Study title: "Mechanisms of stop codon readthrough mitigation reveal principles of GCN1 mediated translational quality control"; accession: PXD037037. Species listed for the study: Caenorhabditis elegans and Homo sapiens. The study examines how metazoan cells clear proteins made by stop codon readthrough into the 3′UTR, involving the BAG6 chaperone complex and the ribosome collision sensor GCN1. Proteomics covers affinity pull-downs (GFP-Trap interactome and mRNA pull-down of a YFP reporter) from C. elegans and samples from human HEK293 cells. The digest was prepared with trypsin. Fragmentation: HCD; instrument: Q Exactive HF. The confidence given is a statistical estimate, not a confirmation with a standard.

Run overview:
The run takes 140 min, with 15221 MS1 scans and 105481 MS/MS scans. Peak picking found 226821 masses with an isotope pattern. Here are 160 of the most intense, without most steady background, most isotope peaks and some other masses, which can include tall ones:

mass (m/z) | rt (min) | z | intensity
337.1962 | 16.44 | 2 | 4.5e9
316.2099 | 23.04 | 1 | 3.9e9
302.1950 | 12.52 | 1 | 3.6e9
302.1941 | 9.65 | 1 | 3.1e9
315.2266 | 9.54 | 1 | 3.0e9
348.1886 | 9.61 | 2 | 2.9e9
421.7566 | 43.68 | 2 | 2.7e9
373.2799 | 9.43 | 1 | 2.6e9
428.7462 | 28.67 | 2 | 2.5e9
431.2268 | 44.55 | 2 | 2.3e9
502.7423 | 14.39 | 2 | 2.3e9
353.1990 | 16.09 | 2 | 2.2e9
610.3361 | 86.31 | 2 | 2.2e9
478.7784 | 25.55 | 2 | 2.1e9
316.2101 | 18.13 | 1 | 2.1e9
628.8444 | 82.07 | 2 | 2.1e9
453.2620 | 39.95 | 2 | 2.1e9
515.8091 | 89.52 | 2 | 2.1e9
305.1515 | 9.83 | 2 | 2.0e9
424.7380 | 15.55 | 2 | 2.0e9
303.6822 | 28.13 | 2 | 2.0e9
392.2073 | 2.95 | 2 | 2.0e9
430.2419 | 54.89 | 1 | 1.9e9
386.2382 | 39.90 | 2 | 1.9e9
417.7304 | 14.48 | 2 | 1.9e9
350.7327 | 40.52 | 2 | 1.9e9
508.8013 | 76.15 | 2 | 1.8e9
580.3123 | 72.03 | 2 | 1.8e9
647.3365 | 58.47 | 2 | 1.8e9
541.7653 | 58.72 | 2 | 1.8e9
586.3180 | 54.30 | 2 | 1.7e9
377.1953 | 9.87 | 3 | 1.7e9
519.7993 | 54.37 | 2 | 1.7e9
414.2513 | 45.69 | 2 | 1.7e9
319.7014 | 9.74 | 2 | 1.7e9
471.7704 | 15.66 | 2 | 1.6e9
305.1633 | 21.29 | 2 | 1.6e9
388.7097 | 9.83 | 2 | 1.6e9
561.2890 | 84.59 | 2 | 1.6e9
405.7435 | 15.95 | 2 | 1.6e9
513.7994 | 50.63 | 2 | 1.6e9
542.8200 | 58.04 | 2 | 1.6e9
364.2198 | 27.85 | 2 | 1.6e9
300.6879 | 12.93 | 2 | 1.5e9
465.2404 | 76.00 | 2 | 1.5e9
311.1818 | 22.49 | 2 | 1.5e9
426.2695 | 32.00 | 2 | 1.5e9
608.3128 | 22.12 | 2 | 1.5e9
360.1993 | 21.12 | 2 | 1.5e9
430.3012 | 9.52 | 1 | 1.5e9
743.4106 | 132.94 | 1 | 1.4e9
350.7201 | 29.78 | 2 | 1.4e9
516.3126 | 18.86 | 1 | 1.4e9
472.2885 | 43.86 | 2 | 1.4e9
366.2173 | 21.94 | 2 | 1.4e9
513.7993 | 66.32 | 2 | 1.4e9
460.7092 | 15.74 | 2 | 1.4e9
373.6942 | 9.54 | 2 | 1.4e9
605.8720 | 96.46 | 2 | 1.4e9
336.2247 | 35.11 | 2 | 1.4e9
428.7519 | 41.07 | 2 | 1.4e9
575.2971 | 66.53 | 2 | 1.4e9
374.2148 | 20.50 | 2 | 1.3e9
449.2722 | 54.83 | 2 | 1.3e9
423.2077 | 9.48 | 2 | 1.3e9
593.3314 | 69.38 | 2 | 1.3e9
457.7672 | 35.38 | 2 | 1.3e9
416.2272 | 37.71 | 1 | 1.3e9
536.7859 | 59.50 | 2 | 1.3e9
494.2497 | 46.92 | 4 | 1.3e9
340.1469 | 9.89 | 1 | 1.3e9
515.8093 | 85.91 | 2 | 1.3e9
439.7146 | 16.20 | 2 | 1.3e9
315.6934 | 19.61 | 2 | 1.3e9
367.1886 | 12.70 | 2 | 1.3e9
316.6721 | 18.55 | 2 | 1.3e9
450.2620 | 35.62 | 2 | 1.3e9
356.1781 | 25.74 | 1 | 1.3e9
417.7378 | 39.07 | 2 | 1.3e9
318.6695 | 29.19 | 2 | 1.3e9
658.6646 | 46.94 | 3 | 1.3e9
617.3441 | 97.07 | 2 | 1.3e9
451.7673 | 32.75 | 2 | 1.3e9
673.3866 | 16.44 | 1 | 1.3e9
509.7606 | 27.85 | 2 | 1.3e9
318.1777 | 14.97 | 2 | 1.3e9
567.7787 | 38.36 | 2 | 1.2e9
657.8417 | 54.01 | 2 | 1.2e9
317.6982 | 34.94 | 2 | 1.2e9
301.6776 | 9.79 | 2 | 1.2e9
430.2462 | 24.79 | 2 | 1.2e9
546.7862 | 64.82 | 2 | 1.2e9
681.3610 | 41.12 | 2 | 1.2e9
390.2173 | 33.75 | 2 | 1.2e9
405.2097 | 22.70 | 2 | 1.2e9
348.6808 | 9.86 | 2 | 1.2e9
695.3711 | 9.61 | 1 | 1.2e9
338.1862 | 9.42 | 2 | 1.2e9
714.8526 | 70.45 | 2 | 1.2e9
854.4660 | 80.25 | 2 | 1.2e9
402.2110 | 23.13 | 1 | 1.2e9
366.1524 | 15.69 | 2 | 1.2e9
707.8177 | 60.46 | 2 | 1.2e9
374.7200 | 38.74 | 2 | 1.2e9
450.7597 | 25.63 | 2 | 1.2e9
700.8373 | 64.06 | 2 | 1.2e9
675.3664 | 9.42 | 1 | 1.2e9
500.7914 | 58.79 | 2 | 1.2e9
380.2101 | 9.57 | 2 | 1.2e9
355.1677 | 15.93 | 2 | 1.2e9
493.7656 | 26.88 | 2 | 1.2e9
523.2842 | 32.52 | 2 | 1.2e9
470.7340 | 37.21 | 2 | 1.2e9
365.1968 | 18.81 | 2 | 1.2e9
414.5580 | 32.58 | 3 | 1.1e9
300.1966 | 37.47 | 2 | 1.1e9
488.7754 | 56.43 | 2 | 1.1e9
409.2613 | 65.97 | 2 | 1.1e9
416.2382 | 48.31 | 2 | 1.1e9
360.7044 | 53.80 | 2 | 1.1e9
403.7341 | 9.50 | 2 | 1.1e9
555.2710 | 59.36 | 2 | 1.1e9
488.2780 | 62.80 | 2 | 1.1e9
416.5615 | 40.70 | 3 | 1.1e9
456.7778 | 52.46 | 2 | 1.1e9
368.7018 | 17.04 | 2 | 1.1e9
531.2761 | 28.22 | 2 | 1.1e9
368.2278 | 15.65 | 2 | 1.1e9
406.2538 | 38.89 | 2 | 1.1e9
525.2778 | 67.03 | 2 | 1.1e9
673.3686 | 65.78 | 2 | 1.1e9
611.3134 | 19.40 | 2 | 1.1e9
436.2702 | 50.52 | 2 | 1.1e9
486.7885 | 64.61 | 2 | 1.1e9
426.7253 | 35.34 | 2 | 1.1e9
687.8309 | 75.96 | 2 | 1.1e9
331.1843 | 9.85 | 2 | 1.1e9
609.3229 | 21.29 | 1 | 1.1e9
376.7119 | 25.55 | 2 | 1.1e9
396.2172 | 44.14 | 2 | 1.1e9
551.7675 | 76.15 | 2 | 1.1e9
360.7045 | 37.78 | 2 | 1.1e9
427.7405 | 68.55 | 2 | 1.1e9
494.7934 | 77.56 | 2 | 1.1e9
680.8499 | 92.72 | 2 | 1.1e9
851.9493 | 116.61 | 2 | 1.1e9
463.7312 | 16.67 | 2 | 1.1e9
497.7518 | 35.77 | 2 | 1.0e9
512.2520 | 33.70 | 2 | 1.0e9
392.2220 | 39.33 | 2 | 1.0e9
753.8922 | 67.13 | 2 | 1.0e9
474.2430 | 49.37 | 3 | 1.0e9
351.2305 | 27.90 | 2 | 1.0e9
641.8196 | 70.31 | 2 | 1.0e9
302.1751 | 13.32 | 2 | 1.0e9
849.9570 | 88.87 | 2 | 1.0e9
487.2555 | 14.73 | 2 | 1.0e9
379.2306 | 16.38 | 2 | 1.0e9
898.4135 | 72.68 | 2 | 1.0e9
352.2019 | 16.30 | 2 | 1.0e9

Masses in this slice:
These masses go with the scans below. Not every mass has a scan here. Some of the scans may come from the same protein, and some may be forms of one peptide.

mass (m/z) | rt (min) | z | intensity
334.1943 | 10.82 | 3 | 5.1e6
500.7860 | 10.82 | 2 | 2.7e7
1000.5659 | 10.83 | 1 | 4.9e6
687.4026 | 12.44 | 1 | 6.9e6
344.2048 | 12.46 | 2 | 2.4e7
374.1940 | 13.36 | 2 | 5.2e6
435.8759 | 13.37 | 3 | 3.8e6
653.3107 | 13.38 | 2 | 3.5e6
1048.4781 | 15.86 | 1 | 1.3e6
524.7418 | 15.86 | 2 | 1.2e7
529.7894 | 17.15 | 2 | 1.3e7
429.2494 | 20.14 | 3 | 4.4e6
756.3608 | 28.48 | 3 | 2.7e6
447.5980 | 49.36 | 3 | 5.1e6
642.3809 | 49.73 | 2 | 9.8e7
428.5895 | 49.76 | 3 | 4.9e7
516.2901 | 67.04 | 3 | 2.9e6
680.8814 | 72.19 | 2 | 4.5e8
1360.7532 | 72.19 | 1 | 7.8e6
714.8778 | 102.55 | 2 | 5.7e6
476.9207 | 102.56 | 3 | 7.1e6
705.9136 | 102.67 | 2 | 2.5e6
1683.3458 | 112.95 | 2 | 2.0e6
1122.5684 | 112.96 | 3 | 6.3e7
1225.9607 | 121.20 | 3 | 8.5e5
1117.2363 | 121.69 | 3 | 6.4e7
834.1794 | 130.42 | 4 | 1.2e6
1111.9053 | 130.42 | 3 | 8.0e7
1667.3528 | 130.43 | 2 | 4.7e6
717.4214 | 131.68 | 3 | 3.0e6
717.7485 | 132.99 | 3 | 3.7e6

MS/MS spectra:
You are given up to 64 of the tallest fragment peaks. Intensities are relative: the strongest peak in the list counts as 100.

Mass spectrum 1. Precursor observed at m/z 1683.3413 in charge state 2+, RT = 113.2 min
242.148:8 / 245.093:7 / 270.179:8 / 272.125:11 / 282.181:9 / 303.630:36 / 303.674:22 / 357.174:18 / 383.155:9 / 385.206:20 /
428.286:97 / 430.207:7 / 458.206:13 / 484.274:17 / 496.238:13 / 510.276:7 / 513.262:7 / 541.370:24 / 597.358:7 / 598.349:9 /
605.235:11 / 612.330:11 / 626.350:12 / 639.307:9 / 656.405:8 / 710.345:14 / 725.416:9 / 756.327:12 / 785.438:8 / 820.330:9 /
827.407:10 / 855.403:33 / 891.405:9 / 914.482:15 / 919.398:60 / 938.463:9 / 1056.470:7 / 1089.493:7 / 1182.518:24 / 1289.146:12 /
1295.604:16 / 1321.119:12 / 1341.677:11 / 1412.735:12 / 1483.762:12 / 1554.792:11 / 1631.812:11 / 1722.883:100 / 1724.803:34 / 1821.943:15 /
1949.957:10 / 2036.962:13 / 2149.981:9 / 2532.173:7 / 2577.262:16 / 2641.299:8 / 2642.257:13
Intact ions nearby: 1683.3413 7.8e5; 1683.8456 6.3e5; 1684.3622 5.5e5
Best match: IQDVGLVPM(ox)GGVM(ox)SGAVPAAAAQEAVEEDIPIAK
Chance of being right: 90%
Alternatives: none in contention
Source protein: Large ribosomal subunit protein bL12m (MRPL12, P52815, Homo sapiens)
Peak labels: 428.286 -> y4, 541.370 -> y5, 656.405 -> y6, 785.438 -> y7, 914.482 -> y8, 1341.677 -> y12, 1412.735 -> y13, 1483.762 -> y14, 1554.792 -> y15, 1722.883 -> y17, 1821.943 -> y18, 2641.299 -> y27, 242.148 -> b2, 357.174 -> b3, 513.262 -> b5, 626.350 -> b6, 725.416 -> b7, 496.238 -> b5-NH3, 245.093 -> internal-PM(ox), 270.179 -> internal-VGL, 272.125 -> internal-DVG, 282.181 -> internal-PIA, 385.206 -> internal-DVGL, 458.206 -> internal-PM(ox)GGV

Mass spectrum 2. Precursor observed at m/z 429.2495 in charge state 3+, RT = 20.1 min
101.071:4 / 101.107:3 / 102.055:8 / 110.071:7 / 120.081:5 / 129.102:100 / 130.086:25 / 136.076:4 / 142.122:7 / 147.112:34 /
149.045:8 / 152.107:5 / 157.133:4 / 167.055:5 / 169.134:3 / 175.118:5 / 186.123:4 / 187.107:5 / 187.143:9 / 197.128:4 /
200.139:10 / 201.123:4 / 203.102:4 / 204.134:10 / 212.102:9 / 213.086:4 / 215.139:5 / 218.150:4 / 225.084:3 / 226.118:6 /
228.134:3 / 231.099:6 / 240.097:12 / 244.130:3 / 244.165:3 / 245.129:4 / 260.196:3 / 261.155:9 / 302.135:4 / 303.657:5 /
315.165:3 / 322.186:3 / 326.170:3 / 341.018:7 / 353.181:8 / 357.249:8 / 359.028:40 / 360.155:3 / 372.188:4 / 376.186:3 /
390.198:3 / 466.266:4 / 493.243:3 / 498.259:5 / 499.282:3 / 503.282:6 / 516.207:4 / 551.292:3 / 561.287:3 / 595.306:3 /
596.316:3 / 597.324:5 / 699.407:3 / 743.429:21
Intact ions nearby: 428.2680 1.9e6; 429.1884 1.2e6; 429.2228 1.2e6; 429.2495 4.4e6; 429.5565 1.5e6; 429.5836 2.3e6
Best match: LTEAKPVDK(cm)VK
Chance of being right: 35%
Alternatives: none in contention
Source protein: Large ribosomal subunit protein bL12m (MRPL12, P52815, Homo sapiens), if the peptide is right
Peak labels: 147.112 -> y1, 743.429 -> y6, 215.139 -> b2, 129.102 -> y1-H2O, 130.086 -> y1-NH3, 197.128 -> b2-H2O, 326.170 -> b3-H2O, 187.143 -> a2, 101.107 -> imm K, 102.055 -> imm E

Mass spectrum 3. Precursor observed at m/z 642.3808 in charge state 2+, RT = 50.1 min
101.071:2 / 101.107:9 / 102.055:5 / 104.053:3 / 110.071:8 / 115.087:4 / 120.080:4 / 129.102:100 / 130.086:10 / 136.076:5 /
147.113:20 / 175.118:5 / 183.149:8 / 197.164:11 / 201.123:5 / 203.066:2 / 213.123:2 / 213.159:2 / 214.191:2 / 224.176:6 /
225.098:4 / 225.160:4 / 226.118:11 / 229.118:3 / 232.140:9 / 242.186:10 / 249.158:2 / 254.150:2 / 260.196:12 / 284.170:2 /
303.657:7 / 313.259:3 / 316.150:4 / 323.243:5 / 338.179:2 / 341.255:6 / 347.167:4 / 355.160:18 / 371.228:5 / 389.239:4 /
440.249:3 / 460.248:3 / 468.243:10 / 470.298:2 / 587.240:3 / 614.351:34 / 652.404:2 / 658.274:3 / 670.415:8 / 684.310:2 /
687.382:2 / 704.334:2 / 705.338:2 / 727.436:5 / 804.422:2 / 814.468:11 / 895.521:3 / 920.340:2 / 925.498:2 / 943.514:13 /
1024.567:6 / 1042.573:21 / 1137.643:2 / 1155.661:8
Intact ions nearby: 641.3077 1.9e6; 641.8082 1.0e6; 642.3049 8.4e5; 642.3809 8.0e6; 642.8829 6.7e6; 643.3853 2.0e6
Best match: KLVESLPQEIK
Chance of being right: 99%
Alternatives: none in contention
Source protein: Large ribosomal subunit protein bL12m (MRPL12, P52815, Homo sapiens)
Peak labels: 147.113 -> y1, 260.196 -> y2, 389.239 -> y3, 614.351 -> y5, 727.436 -> y6, 814.468 -> y7, 943.514 -> y8, 1042.573 -> y9, 1155.661 -> y10, 242.186 -> b2, 341.255 -> b3, 470.298 -> b4, 670.415 -> b6, 895.521 -> b8, 1024.567 -> b9, 1137.643 -> b10, 129.102 -> y1-H2O, 130.086 -> y1-NH3, 371.228 -> y3-H2O, 925.498 -> y8-H2O, 224.176 -> b2-H2O, 225.160 -> b2-NH3, 323.243 -> b3-H2O, 652.404 -> b6-H2O, 101.107 -> a1, 214.191 -> a2, 313.259 -> a3, 201.123 -> internal-SL, 213.159 -> internal-LV, 226.118 -> internal-PQ, 229.118 -> internal-VE, 316.150 -> internal-VES, 355.160 -> internal-PQE, 468.243 -> internal-LPQE, 101.071 -> imm Q, 102.055 -> imm E

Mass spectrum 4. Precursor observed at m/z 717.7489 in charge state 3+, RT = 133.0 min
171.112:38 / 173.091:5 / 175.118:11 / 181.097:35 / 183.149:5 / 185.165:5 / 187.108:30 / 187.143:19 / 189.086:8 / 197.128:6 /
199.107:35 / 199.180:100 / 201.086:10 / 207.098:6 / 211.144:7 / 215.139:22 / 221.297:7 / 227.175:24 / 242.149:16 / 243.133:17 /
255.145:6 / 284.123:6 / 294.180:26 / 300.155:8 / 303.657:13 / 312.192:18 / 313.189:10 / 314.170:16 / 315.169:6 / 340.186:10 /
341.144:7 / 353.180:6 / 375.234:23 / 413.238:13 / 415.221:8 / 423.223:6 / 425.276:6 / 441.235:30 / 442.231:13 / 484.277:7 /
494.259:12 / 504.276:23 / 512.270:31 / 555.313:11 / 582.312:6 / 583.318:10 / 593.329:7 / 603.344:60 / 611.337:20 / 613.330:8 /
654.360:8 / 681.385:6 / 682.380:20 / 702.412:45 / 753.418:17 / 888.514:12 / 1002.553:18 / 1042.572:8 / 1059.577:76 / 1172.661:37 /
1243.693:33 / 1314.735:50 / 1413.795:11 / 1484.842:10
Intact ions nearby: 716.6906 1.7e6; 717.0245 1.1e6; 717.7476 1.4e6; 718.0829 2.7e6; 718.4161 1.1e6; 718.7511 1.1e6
Best match: ILPTLEAVAALGNK(cm)VVESLR
Chance of being right: 75%
Alternatives: none in contention
Source protein: Interleukin enhancer-binding factor 2 (ILF2, Q12905, Homo sapiens), if the peptide is right
Peak labels: 175.118 -> y1, 375.234 -> y3, 504.276 -> y4, 603.344 -> y5, 702.412 -> y6, 888.514 -> y7, 1002.553 -> y8, 1059.577 -> y9, 1172.661 -> y10, 1243.693 -> y11, 1314.735 -> y12, 1413.795 -> y13, 1484.842 -> y14, 227.175 -> b2, 425.276 -> b4, 199.180 -> a2, 171.112 -> internal-AV, 173.091 -> internal-EA-CO, 181.097 -> internal-PT-H2O, 183.149 -> internal-LP-CO, 187.143 -> internal-TL-CO, 197.128 -> internal-TL-H2O, 199.107 -> internal-PT, 201.086 -> internal-EA, 211.144 -> internal-LP, 215.139 -> internal-TL, 242.149 -> internal-AVA, 243.133 -> internal-LE, 294.180 -> internal-LPT-H2O, 300.155 -> internal-EAV, 312.192 -> internal-LPT, 313.189 -> internal-AVAA, 314.170 -> internal-LEA, 413.238 -> internal-LEAV, 415.221 -> internal-TLEA, 441.235 -> internal-PTLE, 512.270 -> internal-PTLEA, 611.337 -> internal-PTLEAV

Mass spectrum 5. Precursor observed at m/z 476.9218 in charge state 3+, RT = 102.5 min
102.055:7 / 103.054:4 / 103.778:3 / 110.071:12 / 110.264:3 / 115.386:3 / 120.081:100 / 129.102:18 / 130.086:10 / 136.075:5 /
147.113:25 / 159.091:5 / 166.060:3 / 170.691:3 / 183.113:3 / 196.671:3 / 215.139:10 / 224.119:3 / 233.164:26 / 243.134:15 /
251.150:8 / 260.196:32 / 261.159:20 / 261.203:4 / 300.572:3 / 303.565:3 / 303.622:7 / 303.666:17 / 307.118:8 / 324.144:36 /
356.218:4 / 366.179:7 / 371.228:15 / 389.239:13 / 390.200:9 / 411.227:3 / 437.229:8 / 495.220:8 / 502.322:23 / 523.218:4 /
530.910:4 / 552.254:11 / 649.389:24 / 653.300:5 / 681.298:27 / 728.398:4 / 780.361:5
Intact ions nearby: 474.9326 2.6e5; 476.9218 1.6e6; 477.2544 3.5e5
Best match: WHLDEVFLELK
Chance of being right: 99%
Alternatives: none in contention
Source protein: Cytochrome c oxidase assembly factor 1 homolog (COA1, Q9GZY4, Homo sapiens)
Peak labels: 147.113 -> y1, 260.196 -> y2, 389.239 -> y3, 502.322 -> y4, 649.389 -> y5, 324.144 -> b2, 437.229 -> b3, 552.254 -> b4, 681.298 -> b5, 780.361 -> b6, 129.102 -> y1-H2O, 130.086 -> y1-NH3, 371.228 -> y3-H2O, 653.300 -> a5, 215.139 -> internal-LE-CO, 233.164 -> internal-FL-CO, 243.134 -> internal-LE, 251.150 -> internal-HL, 261.159 -> internal-FL, 356.218 -> internal-LEL, 366.179 -> internal-HLD, 390.200 -> internal-FLE, 495.220 -> internal-HLDE, 102.055 -> imm E, 110.071 -> imm H, 120.081 -> imm F, 159.091 -> imm W

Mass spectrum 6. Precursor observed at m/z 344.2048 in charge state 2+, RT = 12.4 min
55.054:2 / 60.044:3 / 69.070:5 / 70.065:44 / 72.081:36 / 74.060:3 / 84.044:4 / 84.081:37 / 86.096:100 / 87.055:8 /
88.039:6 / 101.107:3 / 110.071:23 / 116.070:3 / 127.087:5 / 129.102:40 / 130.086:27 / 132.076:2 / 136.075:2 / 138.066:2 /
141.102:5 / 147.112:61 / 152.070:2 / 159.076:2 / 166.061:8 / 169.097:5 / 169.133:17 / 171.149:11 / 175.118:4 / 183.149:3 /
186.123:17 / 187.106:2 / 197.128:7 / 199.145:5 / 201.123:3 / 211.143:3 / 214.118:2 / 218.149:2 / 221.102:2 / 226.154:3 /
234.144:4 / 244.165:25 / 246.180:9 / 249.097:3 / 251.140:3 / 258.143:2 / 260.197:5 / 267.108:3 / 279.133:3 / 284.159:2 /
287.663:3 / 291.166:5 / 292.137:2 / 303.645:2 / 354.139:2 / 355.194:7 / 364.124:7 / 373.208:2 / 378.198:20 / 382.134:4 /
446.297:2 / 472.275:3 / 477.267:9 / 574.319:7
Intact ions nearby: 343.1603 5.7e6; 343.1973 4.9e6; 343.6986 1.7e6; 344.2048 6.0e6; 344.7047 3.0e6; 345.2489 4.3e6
Best match: IPVSGSK
Chance of being right: 99%
Alternatives: none in contention
Source protein: Cytochrome c oxidase assembly factor 1 homolog (COA1, Q9GZY4, Homo sapiens)
Peak labels: 147.112 -> y1, 234.144 -> y2, 291.166 -> y3, 378.198 -> y4, 477.267 -> y5, 574.319 -> y6, 287.663 -> y6++, 211.143 -> b2, 129.102 -> y1-H2O, 130.086 -> y1-NH3, 183.149 -> a2, 169.097 -> internal-VS-H2O, 169.133 -> internal-PV-CO, 187.106 -> internal-VS, 197.128 -> internal-PV, 284.159 -> internal-PVS, 60.044 -> imm S, 70.065 -> imm P, 72.081 -> imm V, 84.081 -> imm K-NH3, 86.096 -> imm L/I, 101.107 -> imm K

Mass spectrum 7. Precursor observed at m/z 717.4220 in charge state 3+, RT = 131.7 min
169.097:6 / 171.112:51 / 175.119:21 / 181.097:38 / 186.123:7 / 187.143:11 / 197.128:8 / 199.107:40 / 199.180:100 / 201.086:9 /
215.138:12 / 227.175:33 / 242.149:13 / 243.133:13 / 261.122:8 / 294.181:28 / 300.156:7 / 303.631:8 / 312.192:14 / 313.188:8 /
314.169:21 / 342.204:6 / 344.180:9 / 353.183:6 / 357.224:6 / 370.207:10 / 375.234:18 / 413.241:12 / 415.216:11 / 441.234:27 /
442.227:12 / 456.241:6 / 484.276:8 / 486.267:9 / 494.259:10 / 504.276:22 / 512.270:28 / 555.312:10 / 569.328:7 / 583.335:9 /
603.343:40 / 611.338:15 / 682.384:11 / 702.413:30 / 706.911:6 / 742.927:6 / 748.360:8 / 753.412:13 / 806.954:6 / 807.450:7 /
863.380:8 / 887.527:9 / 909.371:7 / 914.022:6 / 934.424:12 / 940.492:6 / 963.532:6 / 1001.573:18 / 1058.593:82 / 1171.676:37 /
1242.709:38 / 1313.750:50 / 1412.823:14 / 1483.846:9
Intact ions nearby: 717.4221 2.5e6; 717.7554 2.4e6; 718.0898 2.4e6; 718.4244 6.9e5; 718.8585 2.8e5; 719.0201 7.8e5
Best match: ILPTLEAVAALGNK(cam)VVESLR
Chance of being right: 90%
Alternatives: none in contention
Source protein: Interleukin enhancer-binding factor 2 (ILF2, Q12905, Homo sapiens)
Peak labels: 175.119 -> y1, 375.234 -> y3, 504.276 -> y4, 603.343 -> y5, 702.413 -> y6, 887.527 -> y7, 1001.573 -> y8, 1058.593 -> y9, 1171.676 -> y10, 1242.709 -> y11, 1313.750 -> y12, 1412.823 -> y13, 706.911 -> y13++, 1483.846 -> y14, 806.954 -> y15++, 914.022 -> y17++, 227.175 -> b2, 357.224 -> y3-H2O, 486.267 -> y4-H2O, 199.180 -> a2, 171.112 -> internal-AV, 181.097 -> internal-PT-H2O, 187.143 -> internal-TL-CO, 197.128 -> internal-TL-H2O, 199.107 -> internal-PT, 201.086 -> internal-EA, 215.138 -> internal-TL, 242.149 -> internal-AVA, 243.133 -> internal-LE, 294.181 -> internal-LPT-H2O, 300.156 -> internal-EAV, 312.192 -> internal-LPT, 313.188 -> internal-AVAA, 314.169 -> internal-LEA, 344.180 -> internal-TLE, 413.241 -> internal-LEAV, 415.216 -> internal-TLEA, 441.234 -> internal-PTLE, 512.270 -> internal-PTLEA, 611.338 -> internal-PTLEAV, 807.450 -> y15++ isotope

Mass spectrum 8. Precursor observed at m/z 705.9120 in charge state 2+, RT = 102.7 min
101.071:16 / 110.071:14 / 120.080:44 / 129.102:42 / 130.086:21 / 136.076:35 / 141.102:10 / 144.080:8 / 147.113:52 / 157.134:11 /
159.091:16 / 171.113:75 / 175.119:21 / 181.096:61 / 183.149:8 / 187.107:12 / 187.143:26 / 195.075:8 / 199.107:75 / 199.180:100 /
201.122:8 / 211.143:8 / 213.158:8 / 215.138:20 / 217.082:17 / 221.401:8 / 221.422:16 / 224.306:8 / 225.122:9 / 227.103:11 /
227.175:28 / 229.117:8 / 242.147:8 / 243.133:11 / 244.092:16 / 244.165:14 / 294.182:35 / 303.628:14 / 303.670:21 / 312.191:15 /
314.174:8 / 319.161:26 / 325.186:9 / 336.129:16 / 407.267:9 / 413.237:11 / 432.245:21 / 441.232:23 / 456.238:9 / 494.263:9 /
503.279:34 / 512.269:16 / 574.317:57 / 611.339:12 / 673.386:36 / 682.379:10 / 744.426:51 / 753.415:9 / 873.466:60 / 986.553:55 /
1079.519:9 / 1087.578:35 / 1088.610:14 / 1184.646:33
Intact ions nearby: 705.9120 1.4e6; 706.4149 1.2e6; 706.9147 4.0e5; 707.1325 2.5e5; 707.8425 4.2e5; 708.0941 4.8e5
Compared with scan 7, this peptide measures about 739.43 Da lighter. The peaks in common include that scan's b2. Moved by the same mass: scan 7's y9 to 319.161 (y3 here), y10 to 432.245 (y4 here), y11 to 503.279 (y5 here), y12 to 574.317 (y6 here), y13 to 673.386 (y7 here).
Best match: ILPTLEAVAALGN(deam)K
Chance of being right: 98%
Alternatives: none in contention
Source protein: Interleukin enhancer-binding factor 2 (ILF2, Q12905, Homo sapiens)
Peak labels: 147.113 -> y1, 319.161 -> y3, 432.245 -> y4, 503.279 -> y5, 574.317 -> y6, 673.386 -> y7, 744.426 -> y8, 873.466 -> y9, 986.553 -> y10, 1184.646 -> y12, 227.175 -> b2, 129.102 -> y1-H2O, 130.086 -> y1-NH3, 407.267 -> b4-H2O, 199.180 -> a2, 171.113 -> internal-AV, 181.096 -> internal-PT-H2O, 183.149 -> internal-LP-CO, 187.143 -> internal-TL-CO, 199.107 -> internal-PT, 211.143 -> internal-LP, 215.138 -> internal-TL, 225.122 -> internal-LE-H2O, 242.147 -> internal-AVA, 243.133 -> internal-LE, 294.182 -> internal-LPT-H2O, 312.191 -> internal-LPT, 413.237 -> internal-LEAV, 441.232 -> internal-PTLE, 512.269 -> internal-PTLEA, 611.339 -> internal-PTLEAV

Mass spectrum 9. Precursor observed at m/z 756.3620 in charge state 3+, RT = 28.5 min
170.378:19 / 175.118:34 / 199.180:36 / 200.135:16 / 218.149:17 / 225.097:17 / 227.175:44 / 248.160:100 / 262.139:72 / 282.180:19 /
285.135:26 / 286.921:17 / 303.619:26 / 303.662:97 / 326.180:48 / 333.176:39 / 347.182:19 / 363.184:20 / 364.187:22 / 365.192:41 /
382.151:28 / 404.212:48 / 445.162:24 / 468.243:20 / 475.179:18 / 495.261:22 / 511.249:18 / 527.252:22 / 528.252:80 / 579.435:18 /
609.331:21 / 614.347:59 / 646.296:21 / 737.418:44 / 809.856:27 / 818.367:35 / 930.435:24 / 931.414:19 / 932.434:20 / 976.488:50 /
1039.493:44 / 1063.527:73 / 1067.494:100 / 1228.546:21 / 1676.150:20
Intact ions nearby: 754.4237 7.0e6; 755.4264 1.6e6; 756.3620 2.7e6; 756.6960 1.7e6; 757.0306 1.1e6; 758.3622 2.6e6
Best match: IREEELC(cam)HHSSSSTPLAADK
Chance of being right: 90%
Alternatives: none in contention
Source protein: Nuclear envelope pore membrane protein POM 121C (POM121C, A8CG34, Homo sapiens)
Peak labels: 262.139 -> y2, 333.176 -> y3, 404.212 -> y4, 614.347 -> y6, 976.488 -> y10, 1063.527 -> y11, 930.435 -> b7, 1067.494 -> b8, 646.296 -> b10++, 932.434 -> b16++, 511.249 -> b4-NH3, 818.367 -> b14-H2O++, 1039.493 -> a8, 282.180 -> internal-PLA, 468.243 -> internal-PLAAD

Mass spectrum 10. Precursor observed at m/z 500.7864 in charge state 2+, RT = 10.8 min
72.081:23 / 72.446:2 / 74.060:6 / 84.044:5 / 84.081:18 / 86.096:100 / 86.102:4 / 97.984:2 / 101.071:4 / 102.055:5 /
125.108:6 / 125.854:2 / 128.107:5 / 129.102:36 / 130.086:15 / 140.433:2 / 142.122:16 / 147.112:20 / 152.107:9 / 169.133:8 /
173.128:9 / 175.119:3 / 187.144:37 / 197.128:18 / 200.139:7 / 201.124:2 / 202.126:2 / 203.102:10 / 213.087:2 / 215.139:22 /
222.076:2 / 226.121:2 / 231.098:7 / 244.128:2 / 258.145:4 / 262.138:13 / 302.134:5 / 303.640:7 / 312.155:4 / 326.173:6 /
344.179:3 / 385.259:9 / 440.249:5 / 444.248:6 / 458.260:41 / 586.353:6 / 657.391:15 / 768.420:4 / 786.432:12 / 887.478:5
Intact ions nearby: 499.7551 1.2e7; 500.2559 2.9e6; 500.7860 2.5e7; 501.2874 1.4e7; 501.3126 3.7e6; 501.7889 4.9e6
Best match: LTEAKPVDK
Chance of being right: 99%
Alternatives: none in contention
Source protein: Large ribosomal subunit protein bL12m (MRPL12, P52815, Homo sapiens)
Peak labels: 147.112 -> y1, 262.138 -> y2, 458.260 -> y4, 586.353 -> y5, 657.391 -> y6, 786.432 -> y7, 887.478 -> y8, 444.248 -> y8++, 215.139 -> b2, 344.179 -> b3, 129.102 -> y1-H2O, 130.086 -> y1-NH3, 244.128 -> y2-H2O, 440.249 -> y4-H2O, 768.420 -> y7-H2O, 197.128 -> b2-H2O, 326.173 -> b3-H2O, 187.144 -> a2, 200.139 -> internal-AK, 203.102 -> internal-TE-CO, 213.087 -> internal-TE-H2O, 231.098 -> internal-TE, 302.134 -> internal-TEA, 312.155 -> internal-PVD, 72.081 -> imm V, 74.060 -> imm T, 84.044 -> imm E-H2O, 84.081 -> imm K-NH3, 86.096 -> imm L/I, 102.055 -> imm E

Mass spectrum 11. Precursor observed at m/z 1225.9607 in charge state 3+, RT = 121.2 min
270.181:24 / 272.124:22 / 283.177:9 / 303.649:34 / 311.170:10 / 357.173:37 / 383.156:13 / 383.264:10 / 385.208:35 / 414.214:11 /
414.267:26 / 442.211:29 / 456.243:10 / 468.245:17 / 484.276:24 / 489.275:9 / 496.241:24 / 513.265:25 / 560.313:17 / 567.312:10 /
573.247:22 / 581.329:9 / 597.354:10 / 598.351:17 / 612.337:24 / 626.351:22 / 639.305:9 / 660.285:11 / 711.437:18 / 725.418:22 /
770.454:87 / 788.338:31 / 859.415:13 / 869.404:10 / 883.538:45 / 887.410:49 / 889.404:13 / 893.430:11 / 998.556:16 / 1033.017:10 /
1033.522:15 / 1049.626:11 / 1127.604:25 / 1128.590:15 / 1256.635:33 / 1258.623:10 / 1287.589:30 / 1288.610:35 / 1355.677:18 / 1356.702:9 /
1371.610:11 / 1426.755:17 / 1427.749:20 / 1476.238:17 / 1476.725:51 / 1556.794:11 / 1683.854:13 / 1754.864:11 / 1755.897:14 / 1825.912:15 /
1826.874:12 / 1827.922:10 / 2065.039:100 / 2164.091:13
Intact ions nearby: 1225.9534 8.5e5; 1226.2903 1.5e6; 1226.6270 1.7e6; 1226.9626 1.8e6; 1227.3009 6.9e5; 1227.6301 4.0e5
Compared with scan 1, this peptide measures about 310.19 Da heavier. Shared peaks include scan 1's b3, b5, b6 and b7.
Best match: IQDVGLVPMGGVMSGAVPAAAAQEAVEEDIPIAK(cam)ER
Chance of being right: 70%
Alternatives: none in contention
Source protein: Large ribosomal subunit protein bL12m (MRPL12, P52815, Homo sapiens), if the peptide is right
Peak labels: 489.275 -> y3, 560.313 -> y4, 770.454 -> y6, 883.538 -> y7, 998.556 -> y8, 1127.604 -> y9, 1256.635 -> y10, 1426.755 -> y12, 1683.854 -> y14, 1754.864 -> y15, 1825.912 -> y16, 2065.039 -> y19, 1033.017 -> y19++, 2164.091 -> y20, 1476.238 -> y29++, 357.173 -> b3, 456.243 -> b4, 513.265 -> b5, 626.351 -> b6, 725.418 -> b7, 496.241 -> b5-NH3, 598.351 -> a6, 270.181 -> internal-VGL, 272.124 -> internal-DVG, 311.170 -> internal-PAAA, 385.208 -> internal-DVGL, 442.211 -> internal-PMGGV, 573.247 -> internal-PMGGVM, 1033.522 -> y19++ isotope, 1427.749 -> y12 isotope

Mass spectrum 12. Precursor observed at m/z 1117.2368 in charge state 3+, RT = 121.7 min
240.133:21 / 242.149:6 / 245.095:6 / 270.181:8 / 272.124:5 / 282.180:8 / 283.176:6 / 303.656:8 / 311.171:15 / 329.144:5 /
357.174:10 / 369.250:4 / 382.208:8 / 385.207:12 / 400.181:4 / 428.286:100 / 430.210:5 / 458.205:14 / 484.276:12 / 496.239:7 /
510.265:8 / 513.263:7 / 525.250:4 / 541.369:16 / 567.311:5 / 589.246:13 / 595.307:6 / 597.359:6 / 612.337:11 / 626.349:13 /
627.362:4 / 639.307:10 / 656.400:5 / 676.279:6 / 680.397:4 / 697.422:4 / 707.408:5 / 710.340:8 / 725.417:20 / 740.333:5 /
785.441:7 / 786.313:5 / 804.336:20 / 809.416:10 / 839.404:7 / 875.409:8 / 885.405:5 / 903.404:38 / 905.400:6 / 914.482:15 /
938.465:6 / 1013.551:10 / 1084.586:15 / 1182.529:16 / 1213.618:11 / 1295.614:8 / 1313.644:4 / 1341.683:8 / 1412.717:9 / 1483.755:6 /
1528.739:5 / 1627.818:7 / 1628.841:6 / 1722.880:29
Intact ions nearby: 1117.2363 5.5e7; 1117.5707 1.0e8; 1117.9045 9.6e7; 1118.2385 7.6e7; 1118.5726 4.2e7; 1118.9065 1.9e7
Compared with scan 1, this peptide measures about 15.98 Da lighter. The peaks in common include that scan's y5, y6, y7, y8, y12, y13, y14 and y17.
Best match: IQDVGLVPMGGVM(ox)SGAVPAAAAQEAVEEDIPIAK
Chance of being right: 60%
Alternatives: IQDVGLVPM(ox)GGVMSGAVPAAAAQEAVEEDIPIAK - 40%
The site of the modification is ambiguous.
Source protein: Large ribosomal subunit protein bL12m (MRPL12, P52815, Homo sapiens)
Peak labels (best match): 428.286 -> y4, 541.369 -> y5, 656.400 -> y6, 785.441 -> y7, 914.482 -> y8, 1013.551 -> y9, 1084.586 -> y10, 1213.618 -> y11, 1341.683 -> y12, 1412.717 -> y13, 1483.755 -> y14, 1722.880 -> y17, 242.149 -> b2, 357.174 -> b3, 513.263 -> b5, 626.349 -> b6, 725.417 -> b7, 1313.644 -> b13, 1528.739 -> b16, 1627.818 -> b17, 496.239 -> b5-NH3, 707.408 -> b7-H2O, 697.422 -> a7, 240.133 -> internal-PAA, 270.181 -> internal-VGL, 272.124 -> internal-DVG, 282.180 -> internal-PIA, 311.171 -> internal-PAAA, 329.144 -> internal-AQE, 369.250 -> internal-VGLV, 382.208 -> internal-PAAAA, 385.207 -> internal-DVGL, 400.181 -> internal-QDVG, 510.265 -> internal-PAAAAQ, 589.246 -> internal-PMGGVM(ox)

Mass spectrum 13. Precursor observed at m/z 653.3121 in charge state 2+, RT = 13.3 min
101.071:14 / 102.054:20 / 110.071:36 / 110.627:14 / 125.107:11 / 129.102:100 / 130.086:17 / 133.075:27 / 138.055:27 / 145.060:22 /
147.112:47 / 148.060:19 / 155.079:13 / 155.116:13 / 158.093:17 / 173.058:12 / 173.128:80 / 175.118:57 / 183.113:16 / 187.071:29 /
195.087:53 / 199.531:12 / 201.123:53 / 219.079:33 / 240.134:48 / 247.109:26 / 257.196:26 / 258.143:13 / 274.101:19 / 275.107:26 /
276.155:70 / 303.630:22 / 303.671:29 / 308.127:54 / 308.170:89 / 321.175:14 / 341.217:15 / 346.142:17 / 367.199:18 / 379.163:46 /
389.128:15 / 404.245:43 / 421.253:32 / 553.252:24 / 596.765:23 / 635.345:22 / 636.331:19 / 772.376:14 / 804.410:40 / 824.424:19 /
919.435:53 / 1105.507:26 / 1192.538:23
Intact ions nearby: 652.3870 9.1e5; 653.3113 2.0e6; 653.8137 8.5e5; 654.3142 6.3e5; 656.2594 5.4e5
Best match: LSGEN(deam)GDEVKKE
Chance of being right: 99%
Alternatives: none in contention
Source protein: Cytochrome c oxidase assembly factor 1 homolog (COA1, Q9GZY4, Homo sapiens)
Peak labels: 148.060 -> y1, 276.155 -> y2, 404.245 -> y3, 804.410 -> y7, 919.435 -> y8, 1105.507 -> y10, 553.252 -> y10++, 1192.538 -> y11, 596.765 -> y11++, 201.123 -> b2, 258.143 -> b3, 183.113 -> b2-H2O, 240.134 -> b3-H2O, 173.128 -> a2, 274.101 -> internal-SGE, 389.128 -> internal-SGEN(deam), 102.054 -> imm E

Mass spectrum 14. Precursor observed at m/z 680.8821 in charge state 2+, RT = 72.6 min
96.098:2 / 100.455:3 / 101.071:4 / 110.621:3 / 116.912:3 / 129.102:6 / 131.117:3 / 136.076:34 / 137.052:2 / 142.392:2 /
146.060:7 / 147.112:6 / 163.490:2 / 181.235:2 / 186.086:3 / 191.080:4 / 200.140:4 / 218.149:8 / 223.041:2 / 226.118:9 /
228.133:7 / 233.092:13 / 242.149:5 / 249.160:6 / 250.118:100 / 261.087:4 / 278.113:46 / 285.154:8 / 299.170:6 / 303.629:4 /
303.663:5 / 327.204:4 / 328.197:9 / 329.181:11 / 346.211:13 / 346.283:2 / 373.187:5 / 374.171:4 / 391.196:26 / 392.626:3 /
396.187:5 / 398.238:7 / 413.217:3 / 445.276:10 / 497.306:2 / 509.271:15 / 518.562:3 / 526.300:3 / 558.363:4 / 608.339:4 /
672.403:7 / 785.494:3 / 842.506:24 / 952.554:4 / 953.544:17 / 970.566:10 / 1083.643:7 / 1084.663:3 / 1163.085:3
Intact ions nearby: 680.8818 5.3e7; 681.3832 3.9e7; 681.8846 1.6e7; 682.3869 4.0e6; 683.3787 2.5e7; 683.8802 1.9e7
Best match: NYIQGINLVQAK
Chance of being right: 99%
Alternatives: none in contention
Source protein: Large ribosomal subunit protein bL12m (MRPL12, P52815, Homo sapiens)
Peak labels: 147.112 -> y1, 218.149 -> y2, 346.211 -> y3, 445.276 -> y4, 558.363 -> y5, 672.403 -> y6, 785.494 -> y7, 842.506 -> y8, 970.566 -> y9, 1083.643 -> y10, 278.113 -> b2, 391.196 -> b3, 129.102 -> y1-H2O, 200.140 -> y2-H2O, 328.197 -> y3-H2O, 329.181 -> y3-NH3, 953.544 -> y9-NH3, 261.087 -> b2-NH3, 373.187 -> b3-H2O, 374.171 -> b3-NH3, 250.118 -> a2, 186.086 -> internal-QG, 228.133 -> internal-IN, 242.149 -> internal-IQ, 285.154 -> internal-GIN, 299.170 -> internal-IQG, 327.204 -> internal-NLV, 398.238 -> internal-GINL, 101.071 -> imm Q, 136.076 -> imm Y

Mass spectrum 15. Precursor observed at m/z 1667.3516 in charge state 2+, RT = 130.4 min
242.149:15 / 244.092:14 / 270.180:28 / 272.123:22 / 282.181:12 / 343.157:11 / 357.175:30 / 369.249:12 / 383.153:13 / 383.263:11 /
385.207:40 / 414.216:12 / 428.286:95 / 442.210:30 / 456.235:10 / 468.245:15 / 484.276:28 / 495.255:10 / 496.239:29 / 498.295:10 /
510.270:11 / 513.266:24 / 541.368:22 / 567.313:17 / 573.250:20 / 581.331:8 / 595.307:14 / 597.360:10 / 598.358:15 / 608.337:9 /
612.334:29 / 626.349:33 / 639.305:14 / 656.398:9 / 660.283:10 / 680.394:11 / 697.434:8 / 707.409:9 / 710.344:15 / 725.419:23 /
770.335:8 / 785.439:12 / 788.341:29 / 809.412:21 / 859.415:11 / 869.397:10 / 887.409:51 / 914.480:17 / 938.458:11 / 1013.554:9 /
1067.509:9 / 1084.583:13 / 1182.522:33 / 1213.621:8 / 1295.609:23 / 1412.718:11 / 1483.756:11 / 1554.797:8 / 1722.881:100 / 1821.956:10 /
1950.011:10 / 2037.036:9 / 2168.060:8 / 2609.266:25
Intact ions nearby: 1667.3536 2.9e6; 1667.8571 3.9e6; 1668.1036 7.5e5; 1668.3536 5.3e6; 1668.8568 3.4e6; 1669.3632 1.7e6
Relative to scan 1, the neutral mass is about 31.98 Da lighter. Recurring here: scan 1's y6, y7, y8, y13, y14, y15, y17 and y18. Moved by the same mass: that scan's y27 to 2609.266.
Best match: IQDVGLVPMGGVMSGAVPAAAAQEAVEEDIPIAK
Chance of being right: 99%
Alternatives: none in contention
Source protein: Large ribosomal subunit protein bL12m (MRPL12, P52815, Homo sapiens)
Peak labels: 428.286 -> y4, 541.368 -> y5, 656.398 -> y6, 785.439 -> y7, 914.480 -> y8, 1013.554 -> y9, 1084.583 -> y10, 1213.621 -> y11, 1412.718 -> y13, 1483.756 -> y14, 1554.797 -> y15, 1722.881 -> y17, 1821.956 -> y18, 1950.011 -> y20, 2037.036 -> y21, 2168.060 -> y22, 2609.266 -> y27, 242.149 -> b2, 357.175 -> b3, 513.266 -> b5, 626.349 -> b6, 725.419 -> b7, 495.255 -> b5-H2O, 496.239 -> b5-NH3, 608.337 -> b6-H2O, 707.409 -> b7-H2O, 598.358 -> a6, 244.092 -> internal-QD, 270.180 -> internal-VGL, 272.123 -> internal-DVG, 282.181 -> internal-PIA, 343.157 -> internal-QDV, 369.249 -> internal-VGLV, 385.207 -> internal-DVGL, 442.210 -> internal-PMGGV, 573.250 -> internal-PMGGVM

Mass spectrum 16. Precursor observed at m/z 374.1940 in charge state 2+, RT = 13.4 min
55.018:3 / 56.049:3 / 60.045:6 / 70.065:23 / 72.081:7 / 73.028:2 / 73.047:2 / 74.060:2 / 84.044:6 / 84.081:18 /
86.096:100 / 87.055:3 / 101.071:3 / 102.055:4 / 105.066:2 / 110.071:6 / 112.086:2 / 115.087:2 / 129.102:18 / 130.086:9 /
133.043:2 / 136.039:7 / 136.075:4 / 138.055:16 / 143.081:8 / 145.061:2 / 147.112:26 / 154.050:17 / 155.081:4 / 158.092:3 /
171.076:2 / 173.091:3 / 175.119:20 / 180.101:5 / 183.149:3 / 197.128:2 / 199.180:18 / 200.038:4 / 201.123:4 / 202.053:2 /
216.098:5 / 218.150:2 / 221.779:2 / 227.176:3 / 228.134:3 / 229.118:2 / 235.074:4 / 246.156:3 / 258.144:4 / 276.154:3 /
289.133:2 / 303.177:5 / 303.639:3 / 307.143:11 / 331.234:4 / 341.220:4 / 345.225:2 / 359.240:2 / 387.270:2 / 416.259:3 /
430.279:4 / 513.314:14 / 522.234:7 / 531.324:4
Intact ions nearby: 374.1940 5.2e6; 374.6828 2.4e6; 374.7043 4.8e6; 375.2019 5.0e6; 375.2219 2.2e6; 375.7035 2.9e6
Best match: SM(ox)PLGAR
Chance of being right: 99%
Alternatives: none in contention
Source protein: Cytochrome c oxidase assembly factor 1 homolog (COA1, Q9GZY4, Homo sapiens) (or a close relative)
Peak labels: 175.119 -> y1, 246.156 -> y2, 303.177 -> y3, 416.259 -> y4, 513.314 -> y5, 235.074 -> b2, 158.092 -> y1-NH3, 171.076 -> b2-CH4SO, 60.045 -> a1, 70.065 -> imm P, 86.096 -> imm L/I, 112.086 -> imm R-NH3

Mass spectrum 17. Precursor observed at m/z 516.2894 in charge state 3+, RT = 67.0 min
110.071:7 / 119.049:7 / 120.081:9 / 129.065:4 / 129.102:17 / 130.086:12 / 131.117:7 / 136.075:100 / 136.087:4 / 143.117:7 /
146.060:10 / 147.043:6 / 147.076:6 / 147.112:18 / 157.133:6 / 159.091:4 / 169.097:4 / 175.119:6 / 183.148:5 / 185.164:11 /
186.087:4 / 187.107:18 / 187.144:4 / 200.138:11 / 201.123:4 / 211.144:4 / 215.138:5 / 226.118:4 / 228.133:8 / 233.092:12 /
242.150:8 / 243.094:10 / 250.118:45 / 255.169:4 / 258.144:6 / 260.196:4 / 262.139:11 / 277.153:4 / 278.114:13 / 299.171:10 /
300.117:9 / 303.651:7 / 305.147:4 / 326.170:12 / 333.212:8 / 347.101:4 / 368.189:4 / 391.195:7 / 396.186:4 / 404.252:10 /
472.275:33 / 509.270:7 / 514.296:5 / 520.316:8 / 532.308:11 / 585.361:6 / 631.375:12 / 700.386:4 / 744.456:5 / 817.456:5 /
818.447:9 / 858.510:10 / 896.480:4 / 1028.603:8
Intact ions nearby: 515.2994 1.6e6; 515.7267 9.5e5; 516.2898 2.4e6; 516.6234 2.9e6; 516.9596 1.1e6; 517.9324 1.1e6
Compared with scan 14, this peptide measures about 186.10 Da heavier. Recurring here: that scan's b2, b3 and y1. Shifted by that mass: scan 14's y2 to 404.252 (y3 here), y3 to 532.308 (y4 here), y4 to 631.375 (y5 here), y5 to 744.456 (y6 here), y6 to 858.510 (y7 here).
Best match: NYIQGINLVQAK(cm)K
Chance of being right: 75%
Alternatives: none in contention
Source protein: Large ribosomal subunit protein bL12m (MRPL12, P52815, Homo sapiens), if the peptide is right
Peak labels: 147.112 -> y1, 333.212 -> y2, 404.252 -> y3, 532.308 -> y4, 631.375 -> y5, 744.456 -> y6, 858.510 -> y7, 1028.603 -> y9, 278.114 -> b2, 391.195 -> b3, 129.102 -> y1-H2O, 130.086 -> y1-NH3, 514.296 -> y4-H2O, 258.144 -> y4-NH3++, 250.118 -> a2, 186.087 -> internal-QG, 200.138 -> internal-IN-CO, 228.133 -> internal-IN, 242.150 -> internal-IQ, 277.153 -> internal-YI, 299.171 -> internal-IQG, 136.075 -> imm Y

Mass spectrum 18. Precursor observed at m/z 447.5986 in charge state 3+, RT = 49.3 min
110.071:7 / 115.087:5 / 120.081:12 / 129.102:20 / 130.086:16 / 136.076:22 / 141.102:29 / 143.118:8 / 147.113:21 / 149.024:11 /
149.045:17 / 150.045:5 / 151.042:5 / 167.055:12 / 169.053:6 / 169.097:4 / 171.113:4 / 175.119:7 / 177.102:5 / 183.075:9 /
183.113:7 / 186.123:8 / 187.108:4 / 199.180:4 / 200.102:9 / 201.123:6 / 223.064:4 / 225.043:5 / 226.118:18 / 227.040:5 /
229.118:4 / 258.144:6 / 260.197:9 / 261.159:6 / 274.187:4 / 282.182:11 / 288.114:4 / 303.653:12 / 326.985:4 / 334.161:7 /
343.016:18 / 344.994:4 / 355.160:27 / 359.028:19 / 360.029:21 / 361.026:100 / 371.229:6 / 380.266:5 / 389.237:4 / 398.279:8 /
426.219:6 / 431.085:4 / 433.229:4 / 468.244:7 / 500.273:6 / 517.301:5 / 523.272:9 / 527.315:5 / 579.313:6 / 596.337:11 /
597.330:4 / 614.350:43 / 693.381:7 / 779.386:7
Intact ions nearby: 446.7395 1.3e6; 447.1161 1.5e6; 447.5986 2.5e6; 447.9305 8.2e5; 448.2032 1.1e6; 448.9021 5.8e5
Relative to scan 3, the neutral mass is about 57.03 Da heavier. Shared peaks include scan 3's y1, y2 and y3. Moved by the same mass: scan 3's b3 to 398.279, b4 to 527.315.
Best match: K(cam)LVESLPQEIK
Chance of being right: 60%
Alternatives: (cam)-KLVESLPQEIK - 25%
The site of the modification is ambiguous.
Source protein: Large ribosomal subunit protein bL12m (MRPL12, P52815, Homo sapiens)
Peak labels (best match): 147.113 -> y1, 260.197 -> y2, 389.237 -> y3, 517.301 -> y4, 398.279 -> b3, 527.315 -> b4, 614.350 -> b5, 129.102 -> y1-H2O, 130.086 -> y1-NH3, 371.229 -> y3-H2O, 500.273 -> y4-NH3, 282.182 -> b2-NH3, 141.102 -> b2-H2O++, 380.266 -> b3-H2O, 596.337 -> b5-H2O, 597.330 -> b5-NH3, 355.160 -> internal-PQE, 468.244 -> internal-LPQE

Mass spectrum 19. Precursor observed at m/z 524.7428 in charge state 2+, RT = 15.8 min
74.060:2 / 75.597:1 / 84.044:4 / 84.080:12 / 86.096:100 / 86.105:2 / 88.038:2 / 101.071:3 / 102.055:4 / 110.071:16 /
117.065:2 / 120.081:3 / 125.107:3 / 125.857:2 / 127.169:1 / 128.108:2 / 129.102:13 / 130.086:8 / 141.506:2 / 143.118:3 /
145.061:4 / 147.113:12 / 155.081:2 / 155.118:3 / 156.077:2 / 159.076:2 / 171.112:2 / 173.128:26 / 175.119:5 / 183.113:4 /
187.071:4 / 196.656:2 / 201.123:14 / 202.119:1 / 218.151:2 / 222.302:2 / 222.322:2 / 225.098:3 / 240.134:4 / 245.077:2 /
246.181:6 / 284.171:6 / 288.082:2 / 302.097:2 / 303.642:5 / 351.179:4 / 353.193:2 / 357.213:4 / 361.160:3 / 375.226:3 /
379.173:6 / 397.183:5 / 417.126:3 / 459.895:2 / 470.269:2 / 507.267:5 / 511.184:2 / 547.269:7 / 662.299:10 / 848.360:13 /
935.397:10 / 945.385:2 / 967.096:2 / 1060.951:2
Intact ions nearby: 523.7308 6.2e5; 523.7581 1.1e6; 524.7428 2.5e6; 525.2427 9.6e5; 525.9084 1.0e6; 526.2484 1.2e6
Against scan 13, this peptide measures about 257.14 Da lighter. Shared peaks include scan 13's b2. Moved by the same mass: that scan's y3 to 147.113 (y1 here), y7 to 547.269 (y5 here), y8 to 662.299 (y6 here), y10 to 848.360 (y8 here), y11 to 935.397 (y9 here).
Best match: LSGEN(deam)GDEVK
Chance of being right: 99%
Alternatives: none in contention
Source protein: Cytochrome c oxidase assembly factor 1 homolog (COA1, Q9GZY4, Homo sapiens)
Peak labels: 147.113 -> y1, 246.181 -> y2, 375.226 -> y3, 547.269 -> y5, 662.299 -> y6, 848.360 -> y8, 935.397 -> y9, 201.123 -> b2, 129.102 -> y1-H2O, 130.086 -> y1-NH3, 357.213 -> y3-H2O, 183.113 -> b2-H2O, 240.134 -> b3-H2O, 173.128 -> a2, 117.065 -> internal-SG-CO, 145.061 -> internal-SG, 159.076 -> internal-GE-CO, 187.071 -> internal-GE, 245.077 -> internal-EN(deam), 288.082 -> internal-N(deam)GD, 302.097 -> internal-GEN(deam), 417.126 -> internal-EN(deam)GD, 84.044 -> imm E-H2O, 84.080 -> imm K-NH3, 86.096 -> imm L/I, 88.038 -> imm D, 102.055 -> imm E

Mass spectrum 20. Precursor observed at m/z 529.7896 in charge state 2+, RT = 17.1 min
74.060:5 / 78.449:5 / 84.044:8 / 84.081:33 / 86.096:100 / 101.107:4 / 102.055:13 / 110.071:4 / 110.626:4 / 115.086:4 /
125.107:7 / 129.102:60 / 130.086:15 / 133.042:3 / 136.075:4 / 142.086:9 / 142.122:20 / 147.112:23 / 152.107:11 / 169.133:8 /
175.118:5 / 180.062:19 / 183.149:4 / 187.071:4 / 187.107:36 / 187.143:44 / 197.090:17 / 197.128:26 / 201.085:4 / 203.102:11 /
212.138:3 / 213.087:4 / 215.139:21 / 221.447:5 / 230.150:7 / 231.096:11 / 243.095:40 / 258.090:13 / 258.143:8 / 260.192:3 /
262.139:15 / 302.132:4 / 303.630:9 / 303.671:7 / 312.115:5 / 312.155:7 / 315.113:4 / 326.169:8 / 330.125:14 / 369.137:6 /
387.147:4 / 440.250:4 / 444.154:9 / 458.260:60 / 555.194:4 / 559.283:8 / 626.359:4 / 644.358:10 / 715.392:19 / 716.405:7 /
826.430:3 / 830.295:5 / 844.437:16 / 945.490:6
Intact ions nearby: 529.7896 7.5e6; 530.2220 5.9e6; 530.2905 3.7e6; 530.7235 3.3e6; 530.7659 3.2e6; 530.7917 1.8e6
Against scan 10, the neutral mass is about 58.01 Da heavier. Recurring here: that scan's b2, y1, y2 and y4. Moved by the same mass: that scan's y5 to 644.358, y6 to 715.392, y7 to 844.437, y8 to 945.490.
Best match: LTEAK(cm)PVDK
Chance of being right: 75%
Alternatives: none in contention
Source protein: Large ribosomal subunit protein bL12m (MRPL12, P52815, Homo sapiens), if the peptide is right
Peak labels: 147.112 -> y1, 262.139 -> y2, 458.260 -> y4, 644.358 -> y5, 715.392 -> y6, 844.437 -> y7, 945.490 -> y8, 215.139 -> b2, 129.102 -> y1-H2O, 130.086 -> y1-NH3, 440.250 -> y4-H2O, 826.430 -> y7-H2O, 197.128 -> b2-H2O, 326.169 -> b3-H2O, 187.143 -> a2, 201.085 -> internal-EA, 203.102 -> internal-TE-CO, 213.087 -> internal-TE-H2O, 230.150 -> internal-AK(cm)-CO, 231.096 -> internal-TE, 258.143 -> internal-AK(cm), 302.132 -> internal-TEA, 312.155 -> internal-PVD, 74.060 -> imm T, 84.044 -> imm E-H2O, 84.081 -> imm K-NH3, 86.096 -> imm L/I, 101.107 -> imm K, 102.055 -> imm E

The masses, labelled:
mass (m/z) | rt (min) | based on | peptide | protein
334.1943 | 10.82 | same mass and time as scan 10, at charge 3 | LTEAKPVDK | MRPL12
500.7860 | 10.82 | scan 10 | LTEAKPVDK | MRPL12
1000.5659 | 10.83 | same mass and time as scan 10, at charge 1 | LTEAKPVDK | MRPL12
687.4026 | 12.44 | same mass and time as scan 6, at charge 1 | IPVSGSK | COA1
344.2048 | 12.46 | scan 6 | IPVSGSK | COA1
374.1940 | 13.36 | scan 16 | SM(ox)PLGAR | COA1 (or a close relative)
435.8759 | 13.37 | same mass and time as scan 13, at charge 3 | LSGEN(deam)GDEVKKE | COA1
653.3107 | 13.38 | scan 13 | LSGEN(deam)GDEVKKE | COA1
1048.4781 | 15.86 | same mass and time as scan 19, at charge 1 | LSGEN(deam)GDEVK | COA1
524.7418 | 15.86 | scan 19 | LSGEN(deam)GDEVK | COA1
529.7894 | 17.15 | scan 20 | LTEAK(cm)PVDK (uncertain) | MRPL12, if the peptide is right
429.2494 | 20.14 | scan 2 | LTEAKPVDK(cm)VK (only a guess) | MRPL12, if the peptide is right
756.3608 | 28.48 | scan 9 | IREEELC(cam)HHSSSSTPLAADK | POM121C
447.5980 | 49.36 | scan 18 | K(cam)LVESLPQEIK (site uncertain) | MRPL12
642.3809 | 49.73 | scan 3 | KLVESLPQEIK | MRPL12
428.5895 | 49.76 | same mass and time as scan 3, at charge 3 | KLVESLPQEIK | MRPL12
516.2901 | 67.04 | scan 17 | NYIQGINLVQAK(cm)K (uncertain) | MRPL12, if the peptide is right
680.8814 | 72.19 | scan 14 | NYIQGINLVQAK | MRPL12
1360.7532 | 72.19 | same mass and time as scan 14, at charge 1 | NYIQGINLVQAK | MRPL12
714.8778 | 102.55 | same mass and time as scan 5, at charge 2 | WHLDEVFLELK | COA1
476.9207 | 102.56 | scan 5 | WHLDEVFLELK | COA1
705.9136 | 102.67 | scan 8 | ILPTLEAVAALGN(deam)K | ILF2
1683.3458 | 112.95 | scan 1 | IQDVGLVPM(ox)GGVM(ox)SGAVPAAAAQEAVEEDIPIAK | MRPL12
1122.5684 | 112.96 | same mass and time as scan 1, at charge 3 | IQDVGLVPM(ox)GGVM(ox)SGAVPAAAAQEAVEEDIPIAK | MRPL12
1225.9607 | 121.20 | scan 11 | IQDVGLVPMGGVMSGAVPAAAAQEAVEEDIPIAK(cam)ER (uncertain) | MRPL12, if the peptide is right
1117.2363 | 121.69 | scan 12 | IQDVGLVPMGGVM(ox)SGAVPAAAAQEAVEEDIPIAK (site uncertain) | MRPL12
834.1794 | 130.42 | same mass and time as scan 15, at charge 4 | IQDVGLVPMGGVMSGAVPAAAAQEAVEEDIPIAK | MRPL12
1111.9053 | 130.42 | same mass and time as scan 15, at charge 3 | IQDVGLVPMGGVMSGAVPAAAAQEAVEEDIPIAK | MRPL12
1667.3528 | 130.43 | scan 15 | IQDVGLVPMGGVMSGAVPAAAAQEAVEEDIPIAK | MRPL12
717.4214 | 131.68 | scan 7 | ILPTLEAVAALGNK(cam)VVESLR | ILF2
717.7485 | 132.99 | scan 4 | ILPTLEAVAALGNK(cm)VVESLR (uncertain) | ILF2, if the peptide is right

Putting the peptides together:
- Scans 1, 3, 10, 12, 14, 15 and 18: 4 peptides of Large ribosomal subunit protein bL12m (MRPL12, P52815, Homo sapiens). These scans cover residues 92-125, 134-142 and 151-173 of its 198 residues. Scans 2, 11, 17 and 20 may belong here too.
- Scans 5, 6, 13, 16 and 19: 5 peptides of Cytochrome c oxidase assembly factor 1 homolog (COA1, Q9GZY4, Homo sapiens). These scans cover residues 12-18, 91-97, 115-125 and 135-146 of its 146 residues. 1 of the peptides could also come from a close relative.
- Scans 7 and 8: 2 peptides of Interleukin enhancer-binding factor 2 (ILF2, Q12905, Homo sapiens). These scans cover residues 128-147 of its 390 residues. Scan 4 may belong here too.